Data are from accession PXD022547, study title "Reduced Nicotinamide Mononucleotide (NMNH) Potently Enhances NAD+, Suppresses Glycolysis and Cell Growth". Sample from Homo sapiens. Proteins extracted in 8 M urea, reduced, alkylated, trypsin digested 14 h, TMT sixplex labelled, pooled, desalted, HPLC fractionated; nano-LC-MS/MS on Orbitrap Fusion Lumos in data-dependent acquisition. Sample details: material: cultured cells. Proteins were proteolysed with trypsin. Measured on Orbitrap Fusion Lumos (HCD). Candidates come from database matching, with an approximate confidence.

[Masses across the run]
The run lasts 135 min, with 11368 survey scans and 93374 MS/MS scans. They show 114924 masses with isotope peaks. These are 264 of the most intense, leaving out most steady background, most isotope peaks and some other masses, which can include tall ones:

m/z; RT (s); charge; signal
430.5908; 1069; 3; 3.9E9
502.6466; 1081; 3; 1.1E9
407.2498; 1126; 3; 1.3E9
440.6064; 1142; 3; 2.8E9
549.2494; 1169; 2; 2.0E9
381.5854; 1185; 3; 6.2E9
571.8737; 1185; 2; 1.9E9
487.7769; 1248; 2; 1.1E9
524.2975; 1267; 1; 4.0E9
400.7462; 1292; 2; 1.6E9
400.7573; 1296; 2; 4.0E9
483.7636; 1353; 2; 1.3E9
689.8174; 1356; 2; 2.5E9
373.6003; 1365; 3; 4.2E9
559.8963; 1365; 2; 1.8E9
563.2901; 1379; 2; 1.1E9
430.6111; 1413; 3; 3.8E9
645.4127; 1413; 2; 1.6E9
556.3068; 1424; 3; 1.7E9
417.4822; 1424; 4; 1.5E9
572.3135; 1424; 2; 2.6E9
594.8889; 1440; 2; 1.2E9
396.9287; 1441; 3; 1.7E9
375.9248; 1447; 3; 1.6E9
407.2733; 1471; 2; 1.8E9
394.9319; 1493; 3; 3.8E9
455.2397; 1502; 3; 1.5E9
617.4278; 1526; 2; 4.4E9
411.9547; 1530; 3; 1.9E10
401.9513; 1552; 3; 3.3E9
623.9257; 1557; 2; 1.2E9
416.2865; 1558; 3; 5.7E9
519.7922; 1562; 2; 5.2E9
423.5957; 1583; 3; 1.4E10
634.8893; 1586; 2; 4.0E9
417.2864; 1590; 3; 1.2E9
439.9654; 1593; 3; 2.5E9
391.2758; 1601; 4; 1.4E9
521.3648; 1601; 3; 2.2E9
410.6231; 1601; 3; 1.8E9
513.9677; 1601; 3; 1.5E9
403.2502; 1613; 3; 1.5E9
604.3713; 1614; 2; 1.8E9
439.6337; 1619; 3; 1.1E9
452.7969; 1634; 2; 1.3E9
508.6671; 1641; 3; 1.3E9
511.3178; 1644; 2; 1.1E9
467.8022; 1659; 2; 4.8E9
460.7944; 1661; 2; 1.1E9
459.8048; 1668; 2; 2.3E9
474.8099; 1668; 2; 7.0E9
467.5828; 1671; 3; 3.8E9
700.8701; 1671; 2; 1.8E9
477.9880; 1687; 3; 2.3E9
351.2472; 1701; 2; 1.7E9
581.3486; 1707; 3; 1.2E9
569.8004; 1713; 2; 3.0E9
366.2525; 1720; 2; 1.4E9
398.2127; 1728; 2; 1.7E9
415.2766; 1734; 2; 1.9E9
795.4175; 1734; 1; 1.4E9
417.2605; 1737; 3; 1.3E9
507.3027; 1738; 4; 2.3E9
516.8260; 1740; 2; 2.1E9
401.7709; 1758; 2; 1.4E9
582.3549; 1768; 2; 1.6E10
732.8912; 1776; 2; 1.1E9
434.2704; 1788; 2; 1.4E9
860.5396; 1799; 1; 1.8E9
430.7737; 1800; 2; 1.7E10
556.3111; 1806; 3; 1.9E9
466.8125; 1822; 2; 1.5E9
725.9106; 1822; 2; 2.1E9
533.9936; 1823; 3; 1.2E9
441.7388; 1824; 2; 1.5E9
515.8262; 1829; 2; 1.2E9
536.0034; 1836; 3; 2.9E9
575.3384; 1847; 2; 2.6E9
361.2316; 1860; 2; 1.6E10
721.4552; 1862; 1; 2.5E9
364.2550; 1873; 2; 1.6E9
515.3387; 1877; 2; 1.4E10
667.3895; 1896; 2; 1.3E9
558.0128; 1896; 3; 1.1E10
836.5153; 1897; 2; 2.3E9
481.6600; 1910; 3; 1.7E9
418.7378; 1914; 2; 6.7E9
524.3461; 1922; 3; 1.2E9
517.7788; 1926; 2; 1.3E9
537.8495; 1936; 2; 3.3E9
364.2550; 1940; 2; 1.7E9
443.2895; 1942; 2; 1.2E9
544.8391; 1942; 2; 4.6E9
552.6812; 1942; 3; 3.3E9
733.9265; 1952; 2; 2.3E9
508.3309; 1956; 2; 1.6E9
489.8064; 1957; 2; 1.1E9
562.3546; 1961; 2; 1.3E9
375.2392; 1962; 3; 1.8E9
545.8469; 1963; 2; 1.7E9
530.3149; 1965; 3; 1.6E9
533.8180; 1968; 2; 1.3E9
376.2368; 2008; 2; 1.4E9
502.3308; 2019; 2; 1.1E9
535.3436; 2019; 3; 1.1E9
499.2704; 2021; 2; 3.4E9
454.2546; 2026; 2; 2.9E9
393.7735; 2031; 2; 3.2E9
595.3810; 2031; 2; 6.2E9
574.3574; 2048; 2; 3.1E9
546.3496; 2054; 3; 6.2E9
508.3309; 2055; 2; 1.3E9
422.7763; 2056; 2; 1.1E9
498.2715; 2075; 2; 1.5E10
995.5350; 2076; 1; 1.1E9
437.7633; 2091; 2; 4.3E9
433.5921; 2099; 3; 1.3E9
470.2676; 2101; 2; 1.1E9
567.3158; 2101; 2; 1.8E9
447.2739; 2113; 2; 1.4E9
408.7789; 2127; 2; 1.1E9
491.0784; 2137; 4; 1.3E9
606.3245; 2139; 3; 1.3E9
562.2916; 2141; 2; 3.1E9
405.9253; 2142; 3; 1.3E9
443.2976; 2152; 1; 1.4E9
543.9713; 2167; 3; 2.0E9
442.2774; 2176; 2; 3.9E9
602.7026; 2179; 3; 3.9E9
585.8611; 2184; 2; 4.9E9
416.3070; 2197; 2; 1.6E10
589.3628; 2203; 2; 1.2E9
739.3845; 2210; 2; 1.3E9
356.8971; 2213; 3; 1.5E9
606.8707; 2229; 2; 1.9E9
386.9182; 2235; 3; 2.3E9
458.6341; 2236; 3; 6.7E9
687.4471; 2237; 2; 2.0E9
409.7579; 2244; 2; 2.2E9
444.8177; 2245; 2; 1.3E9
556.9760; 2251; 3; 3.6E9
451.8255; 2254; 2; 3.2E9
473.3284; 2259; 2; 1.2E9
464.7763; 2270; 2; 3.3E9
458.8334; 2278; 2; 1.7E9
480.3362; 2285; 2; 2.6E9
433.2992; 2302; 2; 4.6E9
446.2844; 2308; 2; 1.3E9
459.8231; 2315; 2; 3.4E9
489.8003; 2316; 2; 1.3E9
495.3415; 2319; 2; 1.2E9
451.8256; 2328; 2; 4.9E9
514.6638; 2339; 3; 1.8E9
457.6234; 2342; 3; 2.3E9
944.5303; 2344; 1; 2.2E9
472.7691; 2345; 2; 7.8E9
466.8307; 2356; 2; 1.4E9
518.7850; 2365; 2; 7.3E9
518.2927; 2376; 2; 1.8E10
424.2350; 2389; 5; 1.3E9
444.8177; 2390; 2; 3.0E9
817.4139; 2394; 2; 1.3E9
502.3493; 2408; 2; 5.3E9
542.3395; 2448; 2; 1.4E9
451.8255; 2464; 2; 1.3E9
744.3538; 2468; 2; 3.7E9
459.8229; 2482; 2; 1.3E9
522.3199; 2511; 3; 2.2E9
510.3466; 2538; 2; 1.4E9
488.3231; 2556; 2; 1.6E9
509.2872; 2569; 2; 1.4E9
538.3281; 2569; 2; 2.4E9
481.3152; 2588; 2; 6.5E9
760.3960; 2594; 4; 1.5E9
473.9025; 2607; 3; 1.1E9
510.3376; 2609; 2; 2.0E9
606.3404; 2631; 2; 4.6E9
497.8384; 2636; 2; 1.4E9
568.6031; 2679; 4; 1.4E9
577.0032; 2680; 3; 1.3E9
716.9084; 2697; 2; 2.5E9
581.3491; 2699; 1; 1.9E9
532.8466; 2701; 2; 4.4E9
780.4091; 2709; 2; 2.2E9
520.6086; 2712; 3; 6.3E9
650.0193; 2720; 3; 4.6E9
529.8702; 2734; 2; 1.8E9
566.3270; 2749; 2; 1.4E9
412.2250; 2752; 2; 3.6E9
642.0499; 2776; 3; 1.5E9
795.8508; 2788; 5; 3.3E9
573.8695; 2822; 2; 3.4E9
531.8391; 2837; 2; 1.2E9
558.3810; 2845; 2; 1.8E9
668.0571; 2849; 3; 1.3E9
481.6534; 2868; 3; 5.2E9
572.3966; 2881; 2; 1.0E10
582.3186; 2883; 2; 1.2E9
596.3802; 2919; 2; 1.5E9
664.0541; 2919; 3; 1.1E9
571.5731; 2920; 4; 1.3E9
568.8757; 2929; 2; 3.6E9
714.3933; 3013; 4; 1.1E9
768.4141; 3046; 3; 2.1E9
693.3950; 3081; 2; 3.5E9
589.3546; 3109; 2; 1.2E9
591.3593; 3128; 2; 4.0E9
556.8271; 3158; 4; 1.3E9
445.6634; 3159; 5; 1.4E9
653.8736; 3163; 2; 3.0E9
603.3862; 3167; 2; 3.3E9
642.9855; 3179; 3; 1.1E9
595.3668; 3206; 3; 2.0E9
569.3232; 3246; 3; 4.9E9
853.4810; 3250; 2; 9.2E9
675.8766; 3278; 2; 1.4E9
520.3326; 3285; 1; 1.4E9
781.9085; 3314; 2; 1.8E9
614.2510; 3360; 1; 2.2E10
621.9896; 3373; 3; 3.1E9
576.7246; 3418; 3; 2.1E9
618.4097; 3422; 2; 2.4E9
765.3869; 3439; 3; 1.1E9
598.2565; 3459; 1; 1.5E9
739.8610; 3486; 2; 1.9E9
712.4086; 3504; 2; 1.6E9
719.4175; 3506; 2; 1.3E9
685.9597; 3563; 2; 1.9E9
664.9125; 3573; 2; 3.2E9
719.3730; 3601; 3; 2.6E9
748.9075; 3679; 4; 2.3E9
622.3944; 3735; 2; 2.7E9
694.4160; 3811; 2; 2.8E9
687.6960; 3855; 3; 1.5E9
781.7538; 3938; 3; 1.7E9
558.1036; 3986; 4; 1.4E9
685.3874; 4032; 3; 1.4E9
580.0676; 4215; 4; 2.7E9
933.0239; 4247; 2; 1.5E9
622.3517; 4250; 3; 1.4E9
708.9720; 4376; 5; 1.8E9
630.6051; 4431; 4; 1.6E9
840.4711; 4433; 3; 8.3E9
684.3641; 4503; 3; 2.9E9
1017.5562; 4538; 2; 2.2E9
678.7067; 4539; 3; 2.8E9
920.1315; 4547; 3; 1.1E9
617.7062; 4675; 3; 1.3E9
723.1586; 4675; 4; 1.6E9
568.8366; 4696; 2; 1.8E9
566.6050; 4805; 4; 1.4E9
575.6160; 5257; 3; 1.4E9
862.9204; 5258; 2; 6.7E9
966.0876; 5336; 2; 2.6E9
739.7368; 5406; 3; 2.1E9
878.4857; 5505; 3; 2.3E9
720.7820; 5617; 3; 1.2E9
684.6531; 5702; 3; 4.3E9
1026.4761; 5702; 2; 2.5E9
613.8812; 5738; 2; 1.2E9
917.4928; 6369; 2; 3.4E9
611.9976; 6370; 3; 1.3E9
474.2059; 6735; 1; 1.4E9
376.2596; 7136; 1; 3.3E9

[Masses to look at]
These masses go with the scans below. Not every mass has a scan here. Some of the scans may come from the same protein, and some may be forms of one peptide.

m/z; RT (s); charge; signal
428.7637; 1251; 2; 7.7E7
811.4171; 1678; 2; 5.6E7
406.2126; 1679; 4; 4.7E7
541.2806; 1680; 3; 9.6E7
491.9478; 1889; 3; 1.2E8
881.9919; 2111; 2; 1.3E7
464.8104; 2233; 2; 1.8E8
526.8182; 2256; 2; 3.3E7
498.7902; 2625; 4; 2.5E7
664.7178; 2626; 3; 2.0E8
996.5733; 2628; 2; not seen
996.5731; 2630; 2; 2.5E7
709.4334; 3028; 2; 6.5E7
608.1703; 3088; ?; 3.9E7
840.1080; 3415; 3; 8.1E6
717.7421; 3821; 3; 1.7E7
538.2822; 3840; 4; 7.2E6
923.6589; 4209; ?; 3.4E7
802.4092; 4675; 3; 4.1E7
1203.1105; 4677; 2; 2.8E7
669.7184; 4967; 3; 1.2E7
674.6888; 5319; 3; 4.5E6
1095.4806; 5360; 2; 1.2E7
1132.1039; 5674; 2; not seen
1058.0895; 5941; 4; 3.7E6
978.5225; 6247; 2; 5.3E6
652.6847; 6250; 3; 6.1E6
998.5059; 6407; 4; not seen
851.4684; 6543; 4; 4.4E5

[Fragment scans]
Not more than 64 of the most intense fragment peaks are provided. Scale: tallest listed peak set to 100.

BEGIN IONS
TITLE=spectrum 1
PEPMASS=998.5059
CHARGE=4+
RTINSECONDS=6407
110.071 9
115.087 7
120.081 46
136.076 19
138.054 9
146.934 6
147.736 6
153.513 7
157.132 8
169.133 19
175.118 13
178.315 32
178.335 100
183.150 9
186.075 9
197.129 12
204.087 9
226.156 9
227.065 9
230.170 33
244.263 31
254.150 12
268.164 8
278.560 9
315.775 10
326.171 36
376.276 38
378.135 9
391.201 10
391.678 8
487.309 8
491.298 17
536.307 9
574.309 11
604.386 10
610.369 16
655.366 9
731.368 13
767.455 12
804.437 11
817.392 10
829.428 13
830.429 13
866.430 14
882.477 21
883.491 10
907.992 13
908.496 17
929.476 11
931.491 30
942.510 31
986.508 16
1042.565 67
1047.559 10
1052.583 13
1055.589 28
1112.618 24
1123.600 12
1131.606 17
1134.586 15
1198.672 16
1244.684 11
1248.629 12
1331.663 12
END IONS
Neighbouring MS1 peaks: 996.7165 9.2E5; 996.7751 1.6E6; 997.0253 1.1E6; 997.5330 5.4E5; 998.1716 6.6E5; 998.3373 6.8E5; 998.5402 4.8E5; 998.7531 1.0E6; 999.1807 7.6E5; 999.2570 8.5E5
Assignment: (+229.16)-WTEYGLTFTEK(+229.16)WNTDN(+0.98)TLGTEITVEDQLAR
P(correct): 30%
Next best: (+229.16)-WTEYGLTFTEK(+229.16)WN(+0.98)TDNTLGTEITVEDQLAR - 30%
Explained peaks for the leading candidate: 120.081 [immonium F]; 136.076 [immonium Y]; 175.118 [y1]; 230.170 [whole tag]; 731.368 [y6]; 830.429 [y7]; 866.430 [b5]; 907.992 [b11(2+)]; 908.496 [b11(2+) isotope]; 931.491 [y8]; 1331.663 [y12]

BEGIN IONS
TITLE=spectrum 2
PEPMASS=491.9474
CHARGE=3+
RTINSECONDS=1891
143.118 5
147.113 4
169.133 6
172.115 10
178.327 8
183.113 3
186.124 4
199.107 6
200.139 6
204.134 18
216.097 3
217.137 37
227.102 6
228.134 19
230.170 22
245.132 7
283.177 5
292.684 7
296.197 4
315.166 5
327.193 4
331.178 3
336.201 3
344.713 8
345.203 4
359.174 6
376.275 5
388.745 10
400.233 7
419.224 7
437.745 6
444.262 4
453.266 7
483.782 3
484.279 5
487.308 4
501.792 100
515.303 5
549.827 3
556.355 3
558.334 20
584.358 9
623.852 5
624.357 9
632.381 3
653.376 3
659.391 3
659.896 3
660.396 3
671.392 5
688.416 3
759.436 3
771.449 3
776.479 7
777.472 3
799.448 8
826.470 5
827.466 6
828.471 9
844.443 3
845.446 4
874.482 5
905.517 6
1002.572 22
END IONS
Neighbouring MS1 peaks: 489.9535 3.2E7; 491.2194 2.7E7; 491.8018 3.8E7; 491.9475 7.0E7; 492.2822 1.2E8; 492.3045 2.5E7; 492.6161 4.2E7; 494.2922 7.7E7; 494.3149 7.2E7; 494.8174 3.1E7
Assignment: no confident match

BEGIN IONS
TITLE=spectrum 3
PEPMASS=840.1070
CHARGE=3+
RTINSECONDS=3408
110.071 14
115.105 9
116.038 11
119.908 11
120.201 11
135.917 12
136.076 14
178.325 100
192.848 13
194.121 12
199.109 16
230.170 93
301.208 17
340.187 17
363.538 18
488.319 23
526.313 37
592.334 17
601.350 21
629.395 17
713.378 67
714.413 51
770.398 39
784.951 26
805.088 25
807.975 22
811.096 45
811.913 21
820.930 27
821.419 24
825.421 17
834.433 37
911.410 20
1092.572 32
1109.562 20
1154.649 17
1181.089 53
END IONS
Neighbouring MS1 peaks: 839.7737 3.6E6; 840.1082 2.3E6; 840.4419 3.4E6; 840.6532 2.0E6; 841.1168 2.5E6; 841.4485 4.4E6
Assignment: unassigned

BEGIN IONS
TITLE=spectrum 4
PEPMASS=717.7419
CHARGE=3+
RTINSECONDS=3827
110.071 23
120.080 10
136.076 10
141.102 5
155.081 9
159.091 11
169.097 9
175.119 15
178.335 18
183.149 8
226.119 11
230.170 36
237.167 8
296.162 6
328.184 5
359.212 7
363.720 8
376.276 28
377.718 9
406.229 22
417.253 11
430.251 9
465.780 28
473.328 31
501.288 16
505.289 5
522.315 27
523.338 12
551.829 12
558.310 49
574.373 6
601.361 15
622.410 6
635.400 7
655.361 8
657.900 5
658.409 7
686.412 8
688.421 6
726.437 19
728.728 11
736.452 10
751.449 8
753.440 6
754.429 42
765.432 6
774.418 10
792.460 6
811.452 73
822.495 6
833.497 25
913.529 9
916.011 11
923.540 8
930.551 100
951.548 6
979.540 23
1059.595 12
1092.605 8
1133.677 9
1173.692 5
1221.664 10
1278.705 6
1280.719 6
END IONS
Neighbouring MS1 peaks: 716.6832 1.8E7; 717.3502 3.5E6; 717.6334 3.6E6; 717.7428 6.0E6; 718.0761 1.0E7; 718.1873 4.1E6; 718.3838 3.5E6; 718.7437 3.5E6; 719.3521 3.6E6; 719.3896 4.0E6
Assignment: (+229.16)-EAAGPVGPALEPPTLPLHR
P(correct): 99%
Explained peaks: 110.071 [immonium H]; 141.102 [int. PA-CO]; 155.081 [int. GP]; 169.097 [int. PA]; 175.119 [y1]; 226.119 [int. AGP]; 230.170 [whole tag]; 296.162 [int. PPT]; 359.212 [b1]; 417.253 [y7(2+)]; 430.251 [b2]; 465.780 [y8(2+)]; 501.288 [b3]; 505.289 [y4-NH3]; 522.315 [y4]; 558.310 [b4]; 635.400 [y5]; 655.361 [b5]; 726.437 [a6]; 736.452 [y6]; 754.429 [b6]; 811.452 [b7]; 833.497 [y7]; 913.529 [y8-NH3]; 930.551 [y8]; 951.548 [a9]; 979.540 [b9]; 1059.595 [y9]; 1221.664 [b11]

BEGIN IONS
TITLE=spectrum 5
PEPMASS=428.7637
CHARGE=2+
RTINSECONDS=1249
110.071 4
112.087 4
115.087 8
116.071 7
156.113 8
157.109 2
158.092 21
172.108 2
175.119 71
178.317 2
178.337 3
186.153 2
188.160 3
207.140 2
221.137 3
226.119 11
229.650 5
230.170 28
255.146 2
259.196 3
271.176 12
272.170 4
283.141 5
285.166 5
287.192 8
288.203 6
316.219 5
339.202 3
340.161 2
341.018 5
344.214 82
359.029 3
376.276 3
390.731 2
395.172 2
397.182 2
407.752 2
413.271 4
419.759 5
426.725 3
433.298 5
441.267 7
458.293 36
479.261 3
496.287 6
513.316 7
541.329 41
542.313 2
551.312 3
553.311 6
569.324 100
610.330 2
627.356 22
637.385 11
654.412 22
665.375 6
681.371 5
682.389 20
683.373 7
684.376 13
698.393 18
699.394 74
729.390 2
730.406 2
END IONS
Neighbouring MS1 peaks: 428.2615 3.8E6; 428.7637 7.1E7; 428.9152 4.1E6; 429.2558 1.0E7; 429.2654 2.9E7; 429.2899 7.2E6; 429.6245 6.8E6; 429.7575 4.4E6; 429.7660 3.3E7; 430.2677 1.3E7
Assignment: no confident match

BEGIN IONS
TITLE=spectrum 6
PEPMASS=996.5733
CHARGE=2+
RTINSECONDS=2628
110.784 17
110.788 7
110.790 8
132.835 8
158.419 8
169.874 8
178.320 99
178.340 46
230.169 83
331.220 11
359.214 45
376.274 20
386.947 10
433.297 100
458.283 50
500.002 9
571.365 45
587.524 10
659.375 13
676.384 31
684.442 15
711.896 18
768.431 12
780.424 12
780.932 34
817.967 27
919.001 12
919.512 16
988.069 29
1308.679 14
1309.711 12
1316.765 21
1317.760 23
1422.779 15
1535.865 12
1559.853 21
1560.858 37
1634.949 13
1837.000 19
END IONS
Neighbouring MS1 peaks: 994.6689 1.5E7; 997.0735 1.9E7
Assignment: (+229.16)-EVILC(+57.02)K(+229.16)DQDGK(+229.16)
P(correct): 99%
Explained peaks: 230.169 [whole tag]; 331.220 [a1]; 359.214 [b1]; 376.274 [y1]; 433.297 [y2]; 458.283 [b2]; 571.365 [b3]; 676.384 [y4]; 684.442 [b4]; 780.424 [b9(2+)]; 988.069 [prec-NH3(2+)]; 1308.679 [y7]; 1316.765 [b7]; 1317.760 [b7 isotope]; 1559.853 [b9]; 1560.858 [b9 isotope]

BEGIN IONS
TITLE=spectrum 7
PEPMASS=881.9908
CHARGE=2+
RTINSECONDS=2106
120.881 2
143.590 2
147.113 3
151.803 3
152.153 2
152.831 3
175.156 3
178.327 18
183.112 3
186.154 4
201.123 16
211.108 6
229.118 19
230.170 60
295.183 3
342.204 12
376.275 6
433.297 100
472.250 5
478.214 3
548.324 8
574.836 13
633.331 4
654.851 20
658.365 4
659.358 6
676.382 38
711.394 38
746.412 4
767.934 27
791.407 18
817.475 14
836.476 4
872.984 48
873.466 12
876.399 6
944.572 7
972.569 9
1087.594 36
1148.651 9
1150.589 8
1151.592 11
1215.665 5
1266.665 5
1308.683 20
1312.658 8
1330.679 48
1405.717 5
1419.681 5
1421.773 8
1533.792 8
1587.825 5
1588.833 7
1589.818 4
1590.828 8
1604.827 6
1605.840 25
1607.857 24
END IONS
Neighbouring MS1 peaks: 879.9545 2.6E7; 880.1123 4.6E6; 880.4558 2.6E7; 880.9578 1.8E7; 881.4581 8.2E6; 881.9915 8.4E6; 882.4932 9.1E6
Relative to scan 6, the neutral mass is about 229.16 Da lighter. Recurring here: that scan's y1, y2, y4 and y7. Shifted by that mass: scan 6's b2 to 229.118, b3 to 342.204, b7 to 1087.594, b9 to 1330.679.
Assignment: EVILC(+57.02)K(+229.16)DQDGK(+229.16)
P(correct): 99%
Explained peaks: 201.123 [a2]; 211.108 [b2-H2O]; 229.118 [b2]; 230.170 [whole tag]; 342.204 [b3]; 376.275 [y1]; 433.297 [y2]; 548.324 [y3]; 574.836 [y6(2+)]; 654.851 [y7(2+)]; 658.365 [y4-H2O]; 659.358 [y4-NH3]; 676.382 [y4]; 711.394 [y8(2+)]; 767.934 [y9(2+)]; 791.407 [y5]; 817.475 [y10(2+)]; 872.984 [prec-H2O(2+)]; 873.466 [prec-NH3(2+)]; 944.572 [a6]; 972.569 [b6]; 1087.594 [b7]; 1148.651 [y6]; 1215.665 [b8]; 1308.683 [y7]; 1312.658 [b9-H2O]; 1330.679 [b9]; 1421.773 [y8]

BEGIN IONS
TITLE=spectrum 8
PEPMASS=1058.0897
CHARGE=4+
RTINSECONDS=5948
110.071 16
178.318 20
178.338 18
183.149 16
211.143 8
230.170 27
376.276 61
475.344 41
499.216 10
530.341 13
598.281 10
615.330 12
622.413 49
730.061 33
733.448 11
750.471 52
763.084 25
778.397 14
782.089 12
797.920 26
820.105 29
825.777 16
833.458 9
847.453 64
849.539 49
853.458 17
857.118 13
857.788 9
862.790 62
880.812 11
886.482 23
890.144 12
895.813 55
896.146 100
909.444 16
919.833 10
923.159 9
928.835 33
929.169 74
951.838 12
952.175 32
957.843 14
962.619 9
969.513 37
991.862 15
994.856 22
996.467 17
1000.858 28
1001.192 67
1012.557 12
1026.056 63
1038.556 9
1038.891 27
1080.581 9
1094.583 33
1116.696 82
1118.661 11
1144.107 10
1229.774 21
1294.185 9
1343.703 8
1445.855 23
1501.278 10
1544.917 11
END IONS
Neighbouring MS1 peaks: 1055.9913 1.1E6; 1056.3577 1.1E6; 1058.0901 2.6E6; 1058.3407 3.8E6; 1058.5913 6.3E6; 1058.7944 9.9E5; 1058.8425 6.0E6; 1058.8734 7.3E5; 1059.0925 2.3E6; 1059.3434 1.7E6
Assignment: (+229.16)-ANAEYMSPSGK(+229.16)VPFIHVGNQVVSELGPIVQFVK(+229.16)
P(correct): 99%
Explained peaks: 110.071 [immonium H]; 183.149 [int. PI-CO]; 211.143 [int. PI]; 230.170 [whole tag]; 376.276 [y1]; 475.344 [y2]; 530.341 [y7(2+)]; 615.330 [b4]; 622.413 [y3]; 730.061 [b16(3+)]; 733.448 [y4-NH3]; 750.471 [y4]; 763.084 [b17(3+)]; 778.397 [b5]; 782.089 [b18(3+)]; 797.920 [b11(2+)]; 820.105 [b19(3+)]; 847.453 [b12(2+)]; 849.539 [y5]; 862.790 [b20(3+)]; 895.813 [b21(3+)]; 896.146 [b21(3+) isotope]; 928.835 [b22(3+)]; 929.169 [b22(3+) isotope]; 957.843 [b23(3+)]; 962.619 [y6]; 969.513 [b14(2+)]; 996.467 [b7]; 1000.858 [b24(3+)]; 1001.192 [b24(3+) isotope]; 1026.056 [b15(2+)]; 1038.556 [b25(3+)]; 1038.891 [b25(3+) isotope]; 1094.583 [b16(2+)]; 1116.696 [y8]; 1229.774 [y9]; 1445.855 [y11]; 1544.917 [y12]

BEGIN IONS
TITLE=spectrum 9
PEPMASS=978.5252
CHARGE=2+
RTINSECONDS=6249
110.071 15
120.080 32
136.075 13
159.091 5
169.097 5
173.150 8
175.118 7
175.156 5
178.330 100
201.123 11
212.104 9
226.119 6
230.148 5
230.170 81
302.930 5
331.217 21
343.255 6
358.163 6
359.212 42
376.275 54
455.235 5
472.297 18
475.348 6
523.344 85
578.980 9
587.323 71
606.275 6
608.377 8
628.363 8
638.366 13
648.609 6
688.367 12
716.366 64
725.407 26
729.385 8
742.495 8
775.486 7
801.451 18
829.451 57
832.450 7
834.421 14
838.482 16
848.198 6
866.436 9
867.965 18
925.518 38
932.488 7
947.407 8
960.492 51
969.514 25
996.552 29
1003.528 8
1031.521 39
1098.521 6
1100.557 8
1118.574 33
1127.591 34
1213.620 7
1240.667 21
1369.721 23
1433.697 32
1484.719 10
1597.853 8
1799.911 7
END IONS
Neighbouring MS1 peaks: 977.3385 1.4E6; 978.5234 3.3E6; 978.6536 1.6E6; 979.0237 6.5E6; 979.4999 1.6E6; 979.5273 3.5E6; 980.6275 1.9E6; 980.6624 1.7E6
Assignment: (+229.16)-ELDELMASLSDFK(+229.16)
P(correct): 99%
Explained peaks: 120.080 [immonium F]; 201.123 [int. SL]; 230.170 [whole tag]; 331.217 [a1]; 358.163 [int. LDE]; 359.212 [b1]; 376.275 [y1]; 472.297 [b2]; 523.344 [y2]; 587.323 [b3]; 638.366 [y3]; 688.367 [a4]; 716.366 [b4]; 725.407 [y4]; 801.451 [a5]; 829.451 [b5]; 838.482 [y5]; 925.518 [y6]; 932.488 [a6]; 960.492 [b6]; 969.514 [prec-H2O(2+)]; 996.552 [y7]; 1003.528 [a7]; 1031.521 [b7]; 1100.557 [b8-H2O]; 1118.574 [b8]; 1127.591 [y8]; 1213.620 [b9-H2O]; 1240.667 [y9]; 1369.721 [y10]; 1433.697 [b11]; 1597.853 [y12]

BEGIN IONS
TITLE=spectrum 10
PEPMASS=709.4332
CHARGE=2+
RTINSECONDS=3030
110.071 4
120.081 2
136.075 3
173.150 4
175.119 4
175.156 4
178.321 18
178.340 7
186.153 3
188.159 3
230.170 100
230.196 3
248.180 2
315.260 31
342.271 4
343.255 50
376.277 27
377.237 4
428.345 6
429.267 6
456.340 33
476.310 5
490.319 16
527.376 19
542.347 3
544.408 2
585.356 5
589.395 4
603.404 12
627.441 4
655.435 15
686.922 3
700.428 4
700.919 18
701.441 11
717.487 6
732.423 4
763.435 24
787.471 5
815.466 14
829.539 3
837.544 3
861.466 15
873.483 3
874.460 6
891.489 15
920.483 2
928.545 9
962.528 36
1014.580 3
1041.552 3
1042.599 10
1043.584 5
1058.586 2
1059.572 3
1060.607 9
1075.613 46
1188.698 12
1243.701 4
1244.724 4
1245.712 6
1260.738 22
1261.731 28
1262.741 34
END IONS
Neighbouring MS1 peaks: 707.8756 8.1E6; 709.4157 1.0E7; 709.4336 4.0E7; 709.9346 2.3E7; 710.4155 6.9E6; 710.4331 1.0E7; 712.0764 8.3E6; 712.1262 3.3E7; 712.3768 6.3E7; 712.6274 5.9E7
Assignment: (+229.16)-IIAQC(+57.02)LNK(+229.16)
P(correct): 99%
Explained peaks: 230.170 [whole tag]; 315.260 [a1]; 343.255 [b1]; 376.277 [y1]; 428.345 [a2]; 456.340 [b2]; 490.319 [y2]; 527.376 [b3]; 603.404 [y3]; 627.441 [a4]; 655.435 [b4]; 700.428 [prec-H2O(2+)]; 700.919 [prec-NH3(2+)]; 763.435 [y4]; 787.471 [a5]; 815.466 [b5]; 874.460 [y5-NH3]; 891.489 [y5]; 928.545 [b6]; 962.528 [y6]; 1042.599 [b7]; 1058.586 [y7-NH3]; 1075.613 [y7]

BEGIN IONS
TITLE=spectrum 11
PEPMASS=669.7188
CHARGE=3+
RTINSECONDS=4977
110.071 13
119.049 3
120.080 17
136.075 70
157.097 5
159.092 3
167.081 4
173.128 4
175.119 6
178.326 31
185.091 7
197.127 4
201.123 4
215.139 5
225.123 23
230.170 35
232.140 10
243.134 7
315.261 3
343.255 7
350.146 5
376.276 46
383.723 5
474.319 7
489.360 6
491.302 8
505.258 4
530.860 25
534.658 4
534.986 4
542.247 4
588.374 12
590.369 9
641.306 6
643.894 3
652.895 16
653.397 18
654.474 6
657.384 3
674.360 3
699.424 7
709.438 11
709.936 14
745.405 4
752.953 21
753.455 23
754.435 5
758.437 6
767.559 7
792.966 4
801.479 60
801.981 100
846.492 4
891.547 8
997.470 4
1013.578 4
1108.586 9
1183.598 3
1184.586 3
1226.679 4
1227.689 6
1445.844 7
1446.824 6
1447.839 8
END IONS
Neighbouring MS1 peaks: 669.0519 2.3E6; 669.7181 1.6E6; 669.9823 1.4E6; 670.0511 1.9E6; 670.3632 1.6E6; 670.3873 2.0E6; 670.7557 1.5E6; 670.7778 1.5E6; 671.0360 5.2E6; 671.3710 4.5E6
Assignment: (+42.01)-SLYPSLEDLK(+229.16)VDK(+229.16)
P(correct): 99%
Explained peaks: 136.075 [immonium Y]; 157.097 [int. PS-CO]; 167.081 [int. PS-H2O]; 173.128 [int. SL-CO]; 185.091 [int. PS]; 201.123 [int. SL]; 215.139 [a2]; 225.123 [b2-H2O]; 230.170 [whole tag]; 243.134 [b2]; 376.276 [y1]; 474.319 [y4(2+)]; 491.302 [y2]; 530.860 [y5(2+)]; 534.658 [y10(3+)]; 542.247 [int. PSLED]; 588.374 [y6(2+)]; 590.369 [y3]; 643.894 [y7-H2O(2+)]; 652.895 [y7(2+)]; 653.397 [y7(2+) isotope]; 709.438 [y8(2+)]; 709.936 [y8(2+) isotope]; 752.953 [y9(2+)]; 753.455 [y9(2+) isotope]; 792.966 [y10-NH3(2+)]; 801.479 [y10(2+)]; 801.981 [y10(2+) isotope]

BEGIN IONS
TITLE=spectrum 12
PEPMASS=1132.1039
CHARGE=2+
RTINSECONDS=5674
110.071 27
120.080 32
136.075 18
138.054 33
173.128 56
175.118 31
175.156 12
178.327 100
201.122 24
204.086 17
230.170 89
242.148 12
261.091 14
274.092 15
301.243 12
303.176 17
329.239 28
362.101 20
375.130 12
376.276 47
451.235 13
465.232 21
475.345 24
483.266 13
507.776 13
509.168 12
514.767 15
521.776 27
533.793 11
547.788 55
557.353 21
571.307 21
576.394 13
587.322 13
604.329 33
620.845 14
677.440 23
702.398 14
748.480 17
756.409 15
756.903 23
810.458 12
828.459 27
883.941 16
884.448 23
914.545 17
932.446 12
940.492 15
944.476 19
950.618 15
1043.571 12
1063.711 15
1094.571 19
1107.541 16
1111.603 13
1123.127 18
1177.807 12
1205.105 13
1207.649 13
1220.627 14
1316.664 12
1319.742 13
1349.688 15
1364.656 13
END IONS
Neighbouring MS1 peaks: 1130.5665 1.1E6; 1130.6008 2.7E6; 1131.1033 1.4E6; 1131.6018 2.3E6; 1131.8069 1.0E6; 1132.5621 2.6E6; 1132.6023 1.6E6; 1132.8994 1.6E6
Assignment: (+229.16)-VLDEEEYIEGLQTVIQR
P(correct): 99%
Explained peaks: 136.075 [immonium Y]; 175.118 [y1]; 230.170 [whole tag]; 301.243 [a1]; 303.176 [y2]; 329.239 [b1]; 557.353 [b3]; 914.545 [y8]; 944.476 [b6]; 1043.571 [y9]; 1107.541 [b7]; 1220.627 [b8]; 1319.742 [y11]; 1349.688 [b9]
Probable co-eluting peptide: (+229.16)-ELDALGHELPVLAPQWEGYDELQTDGNR [z=3] - 587.322 [b3]; 932.446 [y8]; 1094.571 [b8]; 1207.649 [b9]

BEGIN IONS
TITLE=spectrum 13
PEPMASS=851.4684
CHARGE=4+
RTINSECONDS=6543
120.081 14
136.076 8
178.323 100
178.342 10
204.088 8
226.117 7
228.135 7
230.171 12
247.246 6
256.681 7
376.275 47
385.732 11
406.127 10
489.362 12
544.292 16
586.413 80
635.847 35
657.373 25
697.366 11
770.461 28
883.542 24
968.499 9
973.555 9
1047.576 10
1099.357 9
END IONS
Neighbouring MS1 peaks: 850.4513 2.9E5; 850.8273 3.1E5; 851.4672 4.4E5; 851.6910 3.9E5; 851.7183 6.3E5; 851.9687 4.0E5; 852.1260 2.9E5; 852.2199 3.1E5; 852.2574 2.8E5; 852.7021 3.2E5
Assignment: (+229.16)-GEQILLSDNAASLAVQAFLQMC(+57.02)NLPIK(+229.16)
P(correct): 90%
Explained peaks: 120.081 [immonium F]; 228.135 [int. VQ]; 230.171 [whole tag]; 376.275 [y1]; 489.362 [y2]; 544.292 [b3]; 586.413 [y3]; 657.373 [b4]; 770.461 [b5]; 883.542 [b6]; 973.555 [y6]

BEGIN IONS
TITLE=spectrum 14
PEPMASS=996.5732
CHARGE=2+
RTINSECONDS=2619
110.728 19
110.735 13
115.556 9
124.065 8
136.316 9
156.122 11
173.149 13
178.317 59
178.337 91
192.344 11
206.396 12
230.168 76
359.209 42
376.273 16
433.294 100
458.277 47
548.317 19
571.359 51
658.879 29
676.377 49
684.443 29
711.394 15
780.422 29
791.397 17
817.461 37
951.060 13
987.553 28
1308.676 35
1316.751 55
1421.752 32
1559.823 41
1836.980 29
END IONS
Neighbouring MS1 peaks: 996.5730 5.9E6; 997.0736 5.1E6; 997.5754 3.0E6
The same precursor as scan 6 and at about the same time. Recurring here: scan 6's b4, b7, b9, b9(2+), y1, y2, y4 and y7.
Assignment: (+229.16)-EVILC(+57.02)K(+229.16)DQDGK(+229.16)
P(correct): 99%
Explained peaks: 230.168 [whole tag]; 359.209 [b1]; 376.273 [y1]; 433.294 [y2]; 458.277 [b2]; 548.317 [y3]; 571.359 [b3]; 658.879 [b7(2+)]; 676.377 [y4]; 684.443 [b4]; 711.394 [y8(2+)]; 780.422 [b9(2+)]; 791.397 [y5]; 817.461 [y10(2+)]; 987.553 [prec-H2O(2+)]; 1308.676 [y7]; 1316.751 [b7]; 1421.752 [y8]; 1559.823 [b9]

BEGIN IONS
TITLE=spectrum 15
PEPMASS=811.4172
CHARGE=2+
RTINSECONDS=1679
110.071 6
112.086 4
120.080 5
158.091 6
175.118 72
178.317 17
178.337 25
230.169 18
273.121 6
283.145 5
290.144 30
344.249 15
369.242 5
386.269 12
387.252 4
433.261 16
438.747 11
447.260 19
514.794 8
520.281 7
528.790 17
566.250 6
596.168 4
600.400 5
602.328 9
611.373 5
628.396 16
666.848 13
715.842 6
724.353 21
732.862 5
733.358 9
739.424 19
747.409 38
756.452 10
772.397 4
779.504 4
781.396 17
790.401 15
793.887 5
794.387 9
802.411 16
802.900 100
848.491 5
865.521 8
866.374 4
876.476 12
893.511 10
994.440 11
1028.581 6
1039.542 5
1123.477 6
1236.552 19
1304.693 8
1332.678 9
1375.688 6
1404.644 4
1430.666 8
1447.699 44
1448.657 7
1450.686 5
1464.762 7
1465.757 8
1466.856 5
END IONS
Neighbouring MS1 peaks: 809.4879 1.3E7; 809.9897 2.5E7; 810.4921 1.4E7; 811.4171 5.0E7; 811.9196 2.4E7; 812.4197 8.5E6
Assignment: (+229.16)-RIEQHYFEDR
P(correct): 99%
Explained peaks: 110.071 [immonium H]; 112.086 [immonium R-NH3]; 120.080 [immonium F]; 158.091 [y1-NH3]; 175.118 [y1]; 230.169 [whole tag]; 273.121 [y2-NH3]; 290.144 [y2]; 386.269 [b1]; 438.747 [b5-NH3(2+)]; 447.260 [b5(2+)]; 520.281 [b6-NH3(2+)]; 528.790 [b6(2+)]; 566.250 [y4]; 600.400 [a3]; 602.328 [b7(2+)]; 611.373 [b3-NH3]; 628.396 [b3]; 666.848 [b8(2+)]; 715.842 [b9-NH3(2+)]; 724.353 [b9(2+)]; 739.424 [b4-NH3]; 756.452 [b4]; 802.411 [prec-H2O(2+)]; 802.900 [prec-NH3(2+)]; 865.521 [a5]; 866.374 [y6]; 876.476 [b5-NH3]; 893.511 [b5]; 994.440 [y7]; 1039.542 [b6-NH3]; 1123.477 [y8]; 1236.552 [y9]; 1304.693 [a8]; 1332.678 [b8]; 1430.666 [b9-NH3]; 1447.699 [b9]

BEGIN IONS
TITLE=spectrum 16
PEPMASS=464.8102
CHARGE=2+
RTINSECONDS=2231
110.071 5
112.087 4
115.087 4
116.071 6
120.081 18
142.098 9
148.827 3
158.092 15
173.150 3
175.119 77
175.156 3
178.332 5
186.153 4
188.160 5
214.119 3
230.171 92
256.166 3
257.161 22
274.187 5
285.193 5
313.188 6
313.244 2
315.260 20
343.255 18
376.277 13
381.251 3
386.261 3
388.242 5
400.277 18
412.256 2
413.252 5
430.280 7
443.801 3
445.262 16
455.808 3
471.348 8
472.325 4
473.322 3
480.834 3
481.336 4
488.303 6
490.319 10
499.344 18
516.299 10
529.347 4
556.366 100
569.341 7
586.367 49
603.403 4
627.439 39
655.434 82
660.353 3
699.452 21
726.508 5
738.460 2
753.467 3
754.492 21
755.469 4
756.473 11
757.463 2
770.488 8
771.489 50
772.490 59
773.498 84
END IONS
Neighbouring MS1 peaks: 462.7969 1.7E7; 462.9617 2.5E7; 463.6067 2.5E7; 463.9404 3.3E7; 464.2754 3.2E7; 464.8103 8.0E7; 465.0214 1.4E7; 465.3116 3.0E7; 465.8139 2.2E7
Assignment: (+229.16)-IGVGVVR
P(correct): 99%
Explained peaks: 112.087 [immonium R-NH3]; 158.092 [y1-NH3]; 175.119 [y1]; 214.119 [int. GVG]; 230.171 [whole tag]; 256.166 [int. VGV]; 257.161 [y2-NH3]; 274.187 [y2]; 313.188 [int. GVGV]; 315.260 [a1]; 343.255 [b1]; 400.277 [b2]; 413.252 [y4-NH3]; 430.280 [y4]; 455.808 [prec-H2O(2+)]; 471.348 [a3]; 481.336 [b3-H2O]; 499.344 [b3]; 529.347 [y5]; 556.366 [b4]; 569.341 [y6-NH3]; 586.367 [y6]; 627.439 [a5]; 655.434 [b5]

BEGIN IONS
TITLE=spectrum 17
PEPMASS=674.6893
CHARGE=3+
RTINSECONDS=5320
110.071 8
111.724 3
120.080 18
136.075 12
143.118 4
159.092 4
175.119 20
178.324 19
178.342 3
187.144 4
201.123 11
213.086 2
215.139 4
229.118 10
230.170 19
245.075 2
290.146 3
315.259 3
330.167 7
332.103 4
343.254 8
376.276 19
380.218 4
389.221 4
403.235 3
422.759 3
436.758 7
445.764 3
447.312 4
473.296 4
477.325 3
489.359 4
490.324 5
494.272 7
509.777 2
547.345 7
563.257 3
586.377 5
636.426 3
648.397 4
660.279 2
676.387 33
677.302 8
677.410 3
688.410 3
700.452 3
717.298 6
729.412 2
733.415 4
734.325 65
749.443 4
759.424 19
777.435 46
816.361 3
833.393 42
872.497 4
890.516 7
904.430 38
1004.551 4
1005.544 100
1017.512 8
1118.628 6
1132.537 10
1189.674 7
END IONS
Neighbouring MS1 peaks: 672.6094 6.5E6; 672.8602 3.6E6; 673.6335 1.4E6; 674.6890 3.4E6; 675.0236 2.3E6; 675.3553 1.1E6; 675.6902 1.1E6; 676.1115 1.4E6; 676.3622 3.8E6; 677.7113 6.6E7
Assignment: (+229.16)-IFGETIDIAVGNC(+57.02)LDR
P(correct): 99%
Explained peaks: 120.080 [immonium F]; 175.119 [y1]; 187.144 [int. TI-CO]; 201.123 [int. ID-CO]; 215.139 [int. TI]; 229.118 [int. ID]; 230.170 [whole tag]; 290.146 [y2]; 315.259 [a1]; 330.167 [int. TID]; 332.103 [int. GNC(+57.02)]; 343.254 [b1]; 490.324 [b2]; 547.345 [b3]; 563.257 [y4]; 660.279 [y5-NH3]; 676.387 [b4]; 677.302 [y5]; 717.298 [y6-NH3]; 734.325 [y6]; 749.443 [a5]; 759.424 [b5-H2O]; 777.435 [b5]; 816.361 [y7-NH3]; 833.393 [y7]; 890.516 [b6]; 904.430 [y8]; 1005.544 [b7]; 1017.512 [y9]; 1118.628 [b8]; 1132.537 [y10]; 1189.674 [b9]

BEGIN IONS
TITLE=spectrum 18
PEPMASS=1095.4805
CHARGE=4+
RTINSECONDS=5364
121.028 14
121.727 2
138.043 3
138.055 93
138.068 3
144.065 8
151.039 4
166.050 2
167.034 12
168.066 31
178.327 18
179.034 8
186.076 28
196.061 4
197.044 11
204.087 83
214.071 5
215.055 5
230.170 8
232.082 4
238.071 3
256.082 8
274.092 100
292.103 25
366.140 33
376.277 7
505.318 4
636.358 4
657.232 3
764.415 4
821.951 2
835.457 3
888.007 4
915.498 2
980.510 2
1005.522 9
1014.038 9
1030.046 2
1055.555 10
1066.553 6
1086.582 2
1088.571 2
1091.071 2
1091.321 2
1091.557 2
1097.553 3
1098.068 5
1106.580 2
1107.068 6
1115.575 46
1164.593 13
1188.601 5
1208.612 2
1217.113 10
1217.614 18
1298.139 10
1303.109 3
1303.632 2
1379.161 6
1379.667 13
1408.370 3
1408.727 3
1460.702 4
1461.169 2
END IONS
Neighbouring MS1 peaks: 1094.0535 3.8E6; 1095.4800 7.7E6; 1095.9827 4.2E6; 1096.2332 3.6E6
Assignment: (+229.16)-AFN(+2350.83)STLPTMAQMEK(+229.16) selected as M+1
P(correct): 90%
Explained peaks: 138.055 [HexNAc fragment oxonium]; 144.065 [HexNAc fragment oxonium]; 168.066 [HexNAc-2H2O oxonium]; 186.076 [HexNAc-H2O oxonium]; 204.087 [HexNAc oxonium]; 230.170 [whole tag]; 274.092 [NeuAc-H2O oxonium]; 292.103 [NeuAc oxonium]; 366.140 [HexHexNAc oxonium]; 376.277 [y1]; 505.318 [y2]; 636.358 [y3]; 657.232 [HexHexNAcNeuAc oxonium]; 764.415 [y4]; 835.457 [y5]; 1014.038 [Y0(2+)]; 1115.575 [Y1(2+)]; 1164.593 [y8]; 1188.601 [Y1+Fuc(2+)]; 1217.113 [Y2(2+)]; 1217.614 [Y2(2+) isotope]; 1298.139 [Y3(2+)]; 1379.161 [Y4(2+)]; 1379.667 [Y4(2+) isotope]

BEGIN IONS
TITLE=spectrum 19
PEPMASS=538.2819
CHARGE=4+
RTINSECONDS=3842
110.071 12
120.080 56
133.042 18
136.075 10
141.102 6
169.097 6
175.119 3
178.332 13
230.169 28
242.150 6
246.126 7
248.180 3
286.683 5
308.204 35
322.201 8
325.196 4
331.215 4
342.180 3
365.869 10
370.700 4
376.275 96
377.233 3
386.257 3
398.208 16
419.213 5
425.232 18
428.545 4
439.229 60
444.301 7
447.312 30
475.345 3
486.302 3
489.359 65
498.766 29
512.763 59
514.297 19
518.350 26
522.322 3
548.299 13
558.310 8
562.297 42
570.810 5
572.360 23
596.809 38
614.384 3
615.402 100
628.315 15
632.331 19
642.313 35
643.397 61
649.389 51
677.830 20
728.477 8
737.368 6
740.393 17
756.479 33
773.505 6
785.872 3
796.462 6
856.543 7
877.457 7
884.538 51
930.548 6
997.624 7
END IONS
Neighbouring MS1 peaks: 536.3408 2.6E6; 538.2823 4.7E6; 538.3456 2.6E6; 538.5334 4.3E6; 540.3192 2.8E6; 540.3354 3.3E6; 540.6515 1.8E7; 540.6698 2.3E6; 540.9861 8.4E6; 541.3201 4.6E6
Assignment: (+229.16)-FHPEHFVC(+57.02)AFC(+57.02)LK(+229.16)
P(correct): 99%
Explained peaks: 110.071 [immonium H]; 120.080 [immonium F]; 133.042 [immonium C(cam)]; 230.169 [whole tag]; 325.196 [y3(2+)]; 342.180 [b6(3+)]; 370.700 [b4(2+)]; 376.275 [y1]; 428.545 [b8(3+)]; 439.229 [b5(2+)]; 486.302 [a2]; 489.359 [y2]; 512.763 [b6(2+)]; 514.297 [b2]; 562.297 [b7(2+)]; 642.313 [b8(2+)]; 649.389 [y3]; 677.830 [b9(2+)]; 740.393 [b4]; 796.462 [y4]; 877.457 [b5]

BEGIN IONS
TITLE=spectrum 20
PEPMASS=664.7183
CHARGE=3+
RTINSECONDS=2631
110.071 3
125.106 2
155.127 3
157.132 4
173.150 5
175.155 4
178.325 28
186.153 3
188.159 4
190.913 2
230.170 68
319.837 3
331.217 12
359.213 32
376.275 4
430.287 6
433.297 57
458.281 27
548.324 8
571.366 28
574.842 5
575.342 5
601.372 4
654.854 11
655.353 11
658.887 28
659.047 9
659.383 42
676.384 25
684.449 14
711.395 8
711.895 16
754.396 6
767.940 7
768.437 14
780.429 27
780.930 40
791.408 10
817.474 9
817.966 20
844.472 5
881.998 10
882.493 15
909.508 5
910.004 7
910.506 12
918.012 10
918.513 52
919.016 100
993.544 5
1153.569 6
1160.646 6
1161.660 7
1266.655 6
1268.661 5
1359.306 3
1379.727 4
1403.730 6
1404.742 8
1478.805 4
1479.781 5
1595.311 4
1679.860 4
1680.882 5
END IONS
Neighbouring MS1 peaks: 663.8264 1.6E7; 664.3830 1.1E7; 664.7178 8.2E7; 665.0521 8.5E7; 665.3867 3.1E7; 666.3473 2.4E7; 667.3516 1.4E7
The same neutral mass as scan 6, in a different charge state and at about the same time. Shared peaks include scan 6's b1, b2, b3, b4, b9(2+), y1, y2 and y4.
Assignment: (+229.16)-EVILC(+57.02)K(+229.16)DQDGK(+229.16)
P(correct): 99%
Explained peaks: 230.170 [whole tag]; 331.217 [a1]; 359.213 [b1]; 376.275 [y1]; 430.287 [a2]; 433.297 [y2]; 458.281 [b2]; 548.324 [y3]; 571.366 [b3]; 574.842 [y6(2+)]; 575.342 [y6(2+) isotope]; 601.372 [b6(2+)]; 654.854 [y7(2+)]; 655.353 [y7(2+) isotope]; 658.887 [b7(2+)]; 659.047 [prec-NH3(3+)]; 659.383 [b7(2+) isotope]; 676.384 [y4]; 684.449 [b4]; 711.395 [y8(2+)]; 767.940 [y9(2+)]; 780.429 [b9(2+)]; 780.930 [b9(2+) isotope]; 791.408 [y5]; 817.474 [y10(2+)]

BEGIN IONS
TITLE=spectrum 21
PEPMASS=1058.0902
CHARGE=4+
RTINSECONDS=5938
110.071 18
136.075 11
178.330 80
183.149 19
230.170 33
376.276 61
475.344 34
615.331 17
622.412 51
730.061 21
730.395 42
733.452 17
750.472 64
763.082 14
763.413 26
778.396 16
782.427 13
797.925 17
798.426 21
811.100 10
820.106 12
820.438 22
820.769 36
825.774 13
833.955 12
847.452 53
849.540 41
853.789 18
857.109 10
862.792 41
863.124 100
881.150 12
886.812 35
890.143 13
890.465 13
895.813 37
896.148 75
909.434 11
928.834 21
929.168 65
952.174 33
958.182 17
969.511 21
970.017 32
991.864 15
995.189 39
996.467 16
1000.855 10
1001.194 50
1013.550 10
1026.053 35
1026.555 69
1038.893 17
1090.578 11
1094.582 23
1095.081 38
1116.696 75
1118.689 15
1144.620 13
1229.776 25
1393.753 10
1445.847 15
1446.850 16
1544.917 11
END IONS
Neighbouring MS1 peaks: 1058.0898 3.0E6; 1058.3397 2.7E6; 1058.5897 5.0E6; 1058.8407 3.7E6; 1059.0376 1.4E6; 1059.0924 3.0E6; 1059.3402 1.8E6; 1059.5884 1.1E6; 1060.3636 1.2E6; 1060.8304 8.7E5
The same precursor as scan 8 and at about the same time. The peaks in common include that scan's y2, y3, y4, y5, y8, y9, y11 and y12.
Assignment: (+229.16)-ANAEYMSPSGK(+229.16)VPFIHVGNQVVSELGPIVQFVK(+229.16)
P(correct): 99%
Explained peaks: 110.071 [immonium H]; 136.075 [immonium Y]; 230.170 [whole tag]; 376.276 [y1]; 475.344 [y2]; 615.331 [b4]; 622.412 [y3]; 730.061 [b16(3+)]; 730.395 [b16(3+) isotope]; 733.452 [y4-NH3]; 750.472 [y4]; 763.082 [b17(3+)]; 763.413 [b17(3+) isotope]; 778.396 [b5]; 797.925 [b11(2+)]; 798.426 [b11(2+) isotope]; 820.106 [b19(3+)]; 820.438 [b19(3+) isotope]; 820.769 [b19(3+) 2nd isotope]; 847.452 [b12(2+)]; 849.540 [y5]; 862.792 [b20(3+)]; 863.124 [b20(3+) isotope]; 895.813 [b21(3+)]; 896.148 [b21(3+) isotope]; 909.434 [b6]; 928.834 [b22(3+)]; 929.168 [b22(3+) isotope]; 969.511 [b14(2+)]; 970.017 [b14(2+) isotope]; 996.467 [b7]; 1000.855 [b24(3+)]; 1026.053 [b15(2+)]; 1026.555 [b15(2+) isotope]; 1094.582 [b16(2+)]; 1095.081 [b16(2+) isotope]; 1116.696 [y8]; 1229.776 [y9]; 1445.847 [y11]; 1446.850 [y11 isotope]; 1544.917 [y12]

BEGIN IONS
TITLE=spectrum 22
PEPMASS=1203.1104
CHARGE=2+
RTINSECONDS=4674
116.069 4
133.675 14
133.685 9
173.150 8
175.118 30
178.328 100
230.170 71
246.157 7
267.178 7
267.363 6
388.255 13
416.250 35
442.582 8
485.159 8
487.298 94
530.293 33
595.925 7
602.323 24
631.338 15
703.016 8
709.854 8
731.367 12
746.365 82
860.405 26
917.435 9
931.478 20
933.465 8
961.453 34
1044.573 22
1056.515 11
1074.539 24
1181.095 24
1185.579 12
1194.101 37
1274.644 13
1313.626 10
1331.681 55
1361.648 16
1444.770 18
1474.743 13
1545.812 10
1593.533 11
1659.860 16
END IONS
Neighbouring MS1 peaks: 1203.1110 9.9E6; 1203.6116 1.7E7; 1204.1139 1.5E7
Assignment: (+229.16)-WNTDNTLGTEITVEDQLAR
P(correct): 99%
Explained peaks: 175.118 [y1]; 230.170 [whole tag]; 246.157 [y2]; 388.255 [a1]; 416.250 [b1]; 487.298 [y4]; 530.293 [b2]; 602.323 [y5]; 631.338 [b3]; 731.367 [y6]; 746.365 [b4]; 860.405 [b5]; 931.478 [y8]; 933.465 [a6]; 961.453 [b6]; 1044.573 [y9]; 1056.515 [b7-H2O]; 1074.539 [b7]; 1194.101 [prec-H2O(2+)]; 1274.644 [y11]; 1331.681 [y12]; 1361.648 [b10]; 1444.770 [y13]; 1474.743 [b11]; 1545.812 [y14]; 1659.860 [y15]

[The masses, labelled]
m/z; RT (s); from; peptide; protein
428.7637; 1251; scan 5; unknown; -
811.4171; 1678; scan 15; (+229.16)-RIEQHYFEDR; MTX2
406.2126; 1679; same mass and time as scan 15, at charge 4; (+229.16)-RIEQHYFEDR; MTX2
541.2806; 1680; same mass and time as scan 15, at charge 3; (+229.16)-RIEQHYFEDR; MTX2
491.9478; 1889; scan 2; unknown; -
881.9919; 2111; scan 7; EVILC(+57.02)K(+229.16)DQDGK(+229.16); SDCBP
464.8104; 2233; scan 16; (+229.16)-IGVGVVR; OSGEP
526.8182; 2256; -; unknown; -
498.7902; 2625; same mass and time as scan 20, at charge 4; (+229.16)-EVILC(+57.02)K(+229.16)DQDGK(+229.16); SDCBP
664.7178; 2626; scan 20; (+229.16)-EVILC(+57.02)K(+229.16)DQDGK(+229.16); SDCBP
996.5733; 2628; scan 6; (+229.16)-EVILC(+57.02)K(+229.16)DQDGK(+229.16); SDCBP
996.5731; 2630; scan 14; (+229.16)-EVILC(+57.02)K(+229.16)DQDGK(+229.16); SDCBP
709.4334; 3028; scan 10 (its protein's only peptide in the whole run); (+229.16)-IIAQC(+57.02)LNK(+229.16); NDUFS2 (rests on one peptide)
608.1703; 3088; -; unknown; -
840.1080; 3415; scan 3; unknown; -
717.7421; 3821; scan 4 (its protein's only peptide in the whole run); (+229.16)-EAAGPVGPALEPPTLPLHR; PIK3R2 (rests on one peptide)
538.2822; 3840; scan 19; (+229.16)-FHPEHFVC(+57.02)AFC(+57.02)LK(+229.16); PXN
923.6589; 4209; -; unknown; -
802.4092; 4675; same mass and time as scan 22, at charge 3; (+229.16)-WNTDNTLGTEITVEDQLAR; VDAC1
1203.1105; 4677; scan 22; (+229.16)-WNTDNTLGTEITVEDQLAR; VDAC1
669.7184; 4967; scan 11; (+42.01)-SLYPSLEDLK(+229.16)VDK(+229.16); SDCBP
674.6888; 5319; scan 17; (+229.16)-IFGETIDIAVGNC(+57.02)LDR; OSGEP
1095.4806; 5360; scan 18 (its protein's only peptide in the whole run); (+229.16)-AFN(+2350.83)STLPTMAQMEK(+229.16) selected as M+1; CD44 (rests on one peptide)
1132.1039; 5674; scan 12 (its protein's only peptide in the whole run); (+229.16)-VLDEEEYIEGLQTVIQR; ESS2 (rests on one peptide)
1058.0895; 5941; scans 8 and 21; (+229.16)-ANAEYMSPSGK(+229.16)VPFIHVGNQVVSELGPIVQFVK(+229.16); MTX2
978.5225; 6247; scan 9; (+229.16)-ELDELMASLSDFK(+229.16); PXN
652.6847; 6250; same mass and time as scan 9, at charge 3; (+229.16)-ELDELMASLSDFK(+229.16); PXN
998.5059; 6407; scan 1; (+229.16)-WTEYGLTFTEK(+229.16)WNTDN(+0.98)TLGTEITVEDQLAR (only a guess); VDAC1, if the peptide is right
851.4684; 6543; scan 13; (+229.16)-GEQILLSDNAASLAVQAFLQMC(+57.02)NLPIK(+229.16); MTX2

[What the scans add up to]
- Scans 6, 7, 11, 14 and 20: 2 peptides of Syntenin-1 (SDCBP, O00560). These scans cover residues 2-14 and 114-124 of its 298 residues.
- Scans 8, 13, 15 and 21: 3 peptides of Metaxin-2 (MTX2, O75431). These scans cover residues 30-56, 61-93 and 248-257 of its 263 residues.
- Scans 9 and 19: 2 peptides of Paxillin (PXN, P49023). These scans cover residues 265-277 and 554-566 of its 591 residues.
- Scans 16 and 17: 2 peptides of tRNA N6-adenosine threonylcarbamoyltransferase (OSGEP, Q9NPF4). These scans cover residues 14-20 and 148-163 of its 335 residues.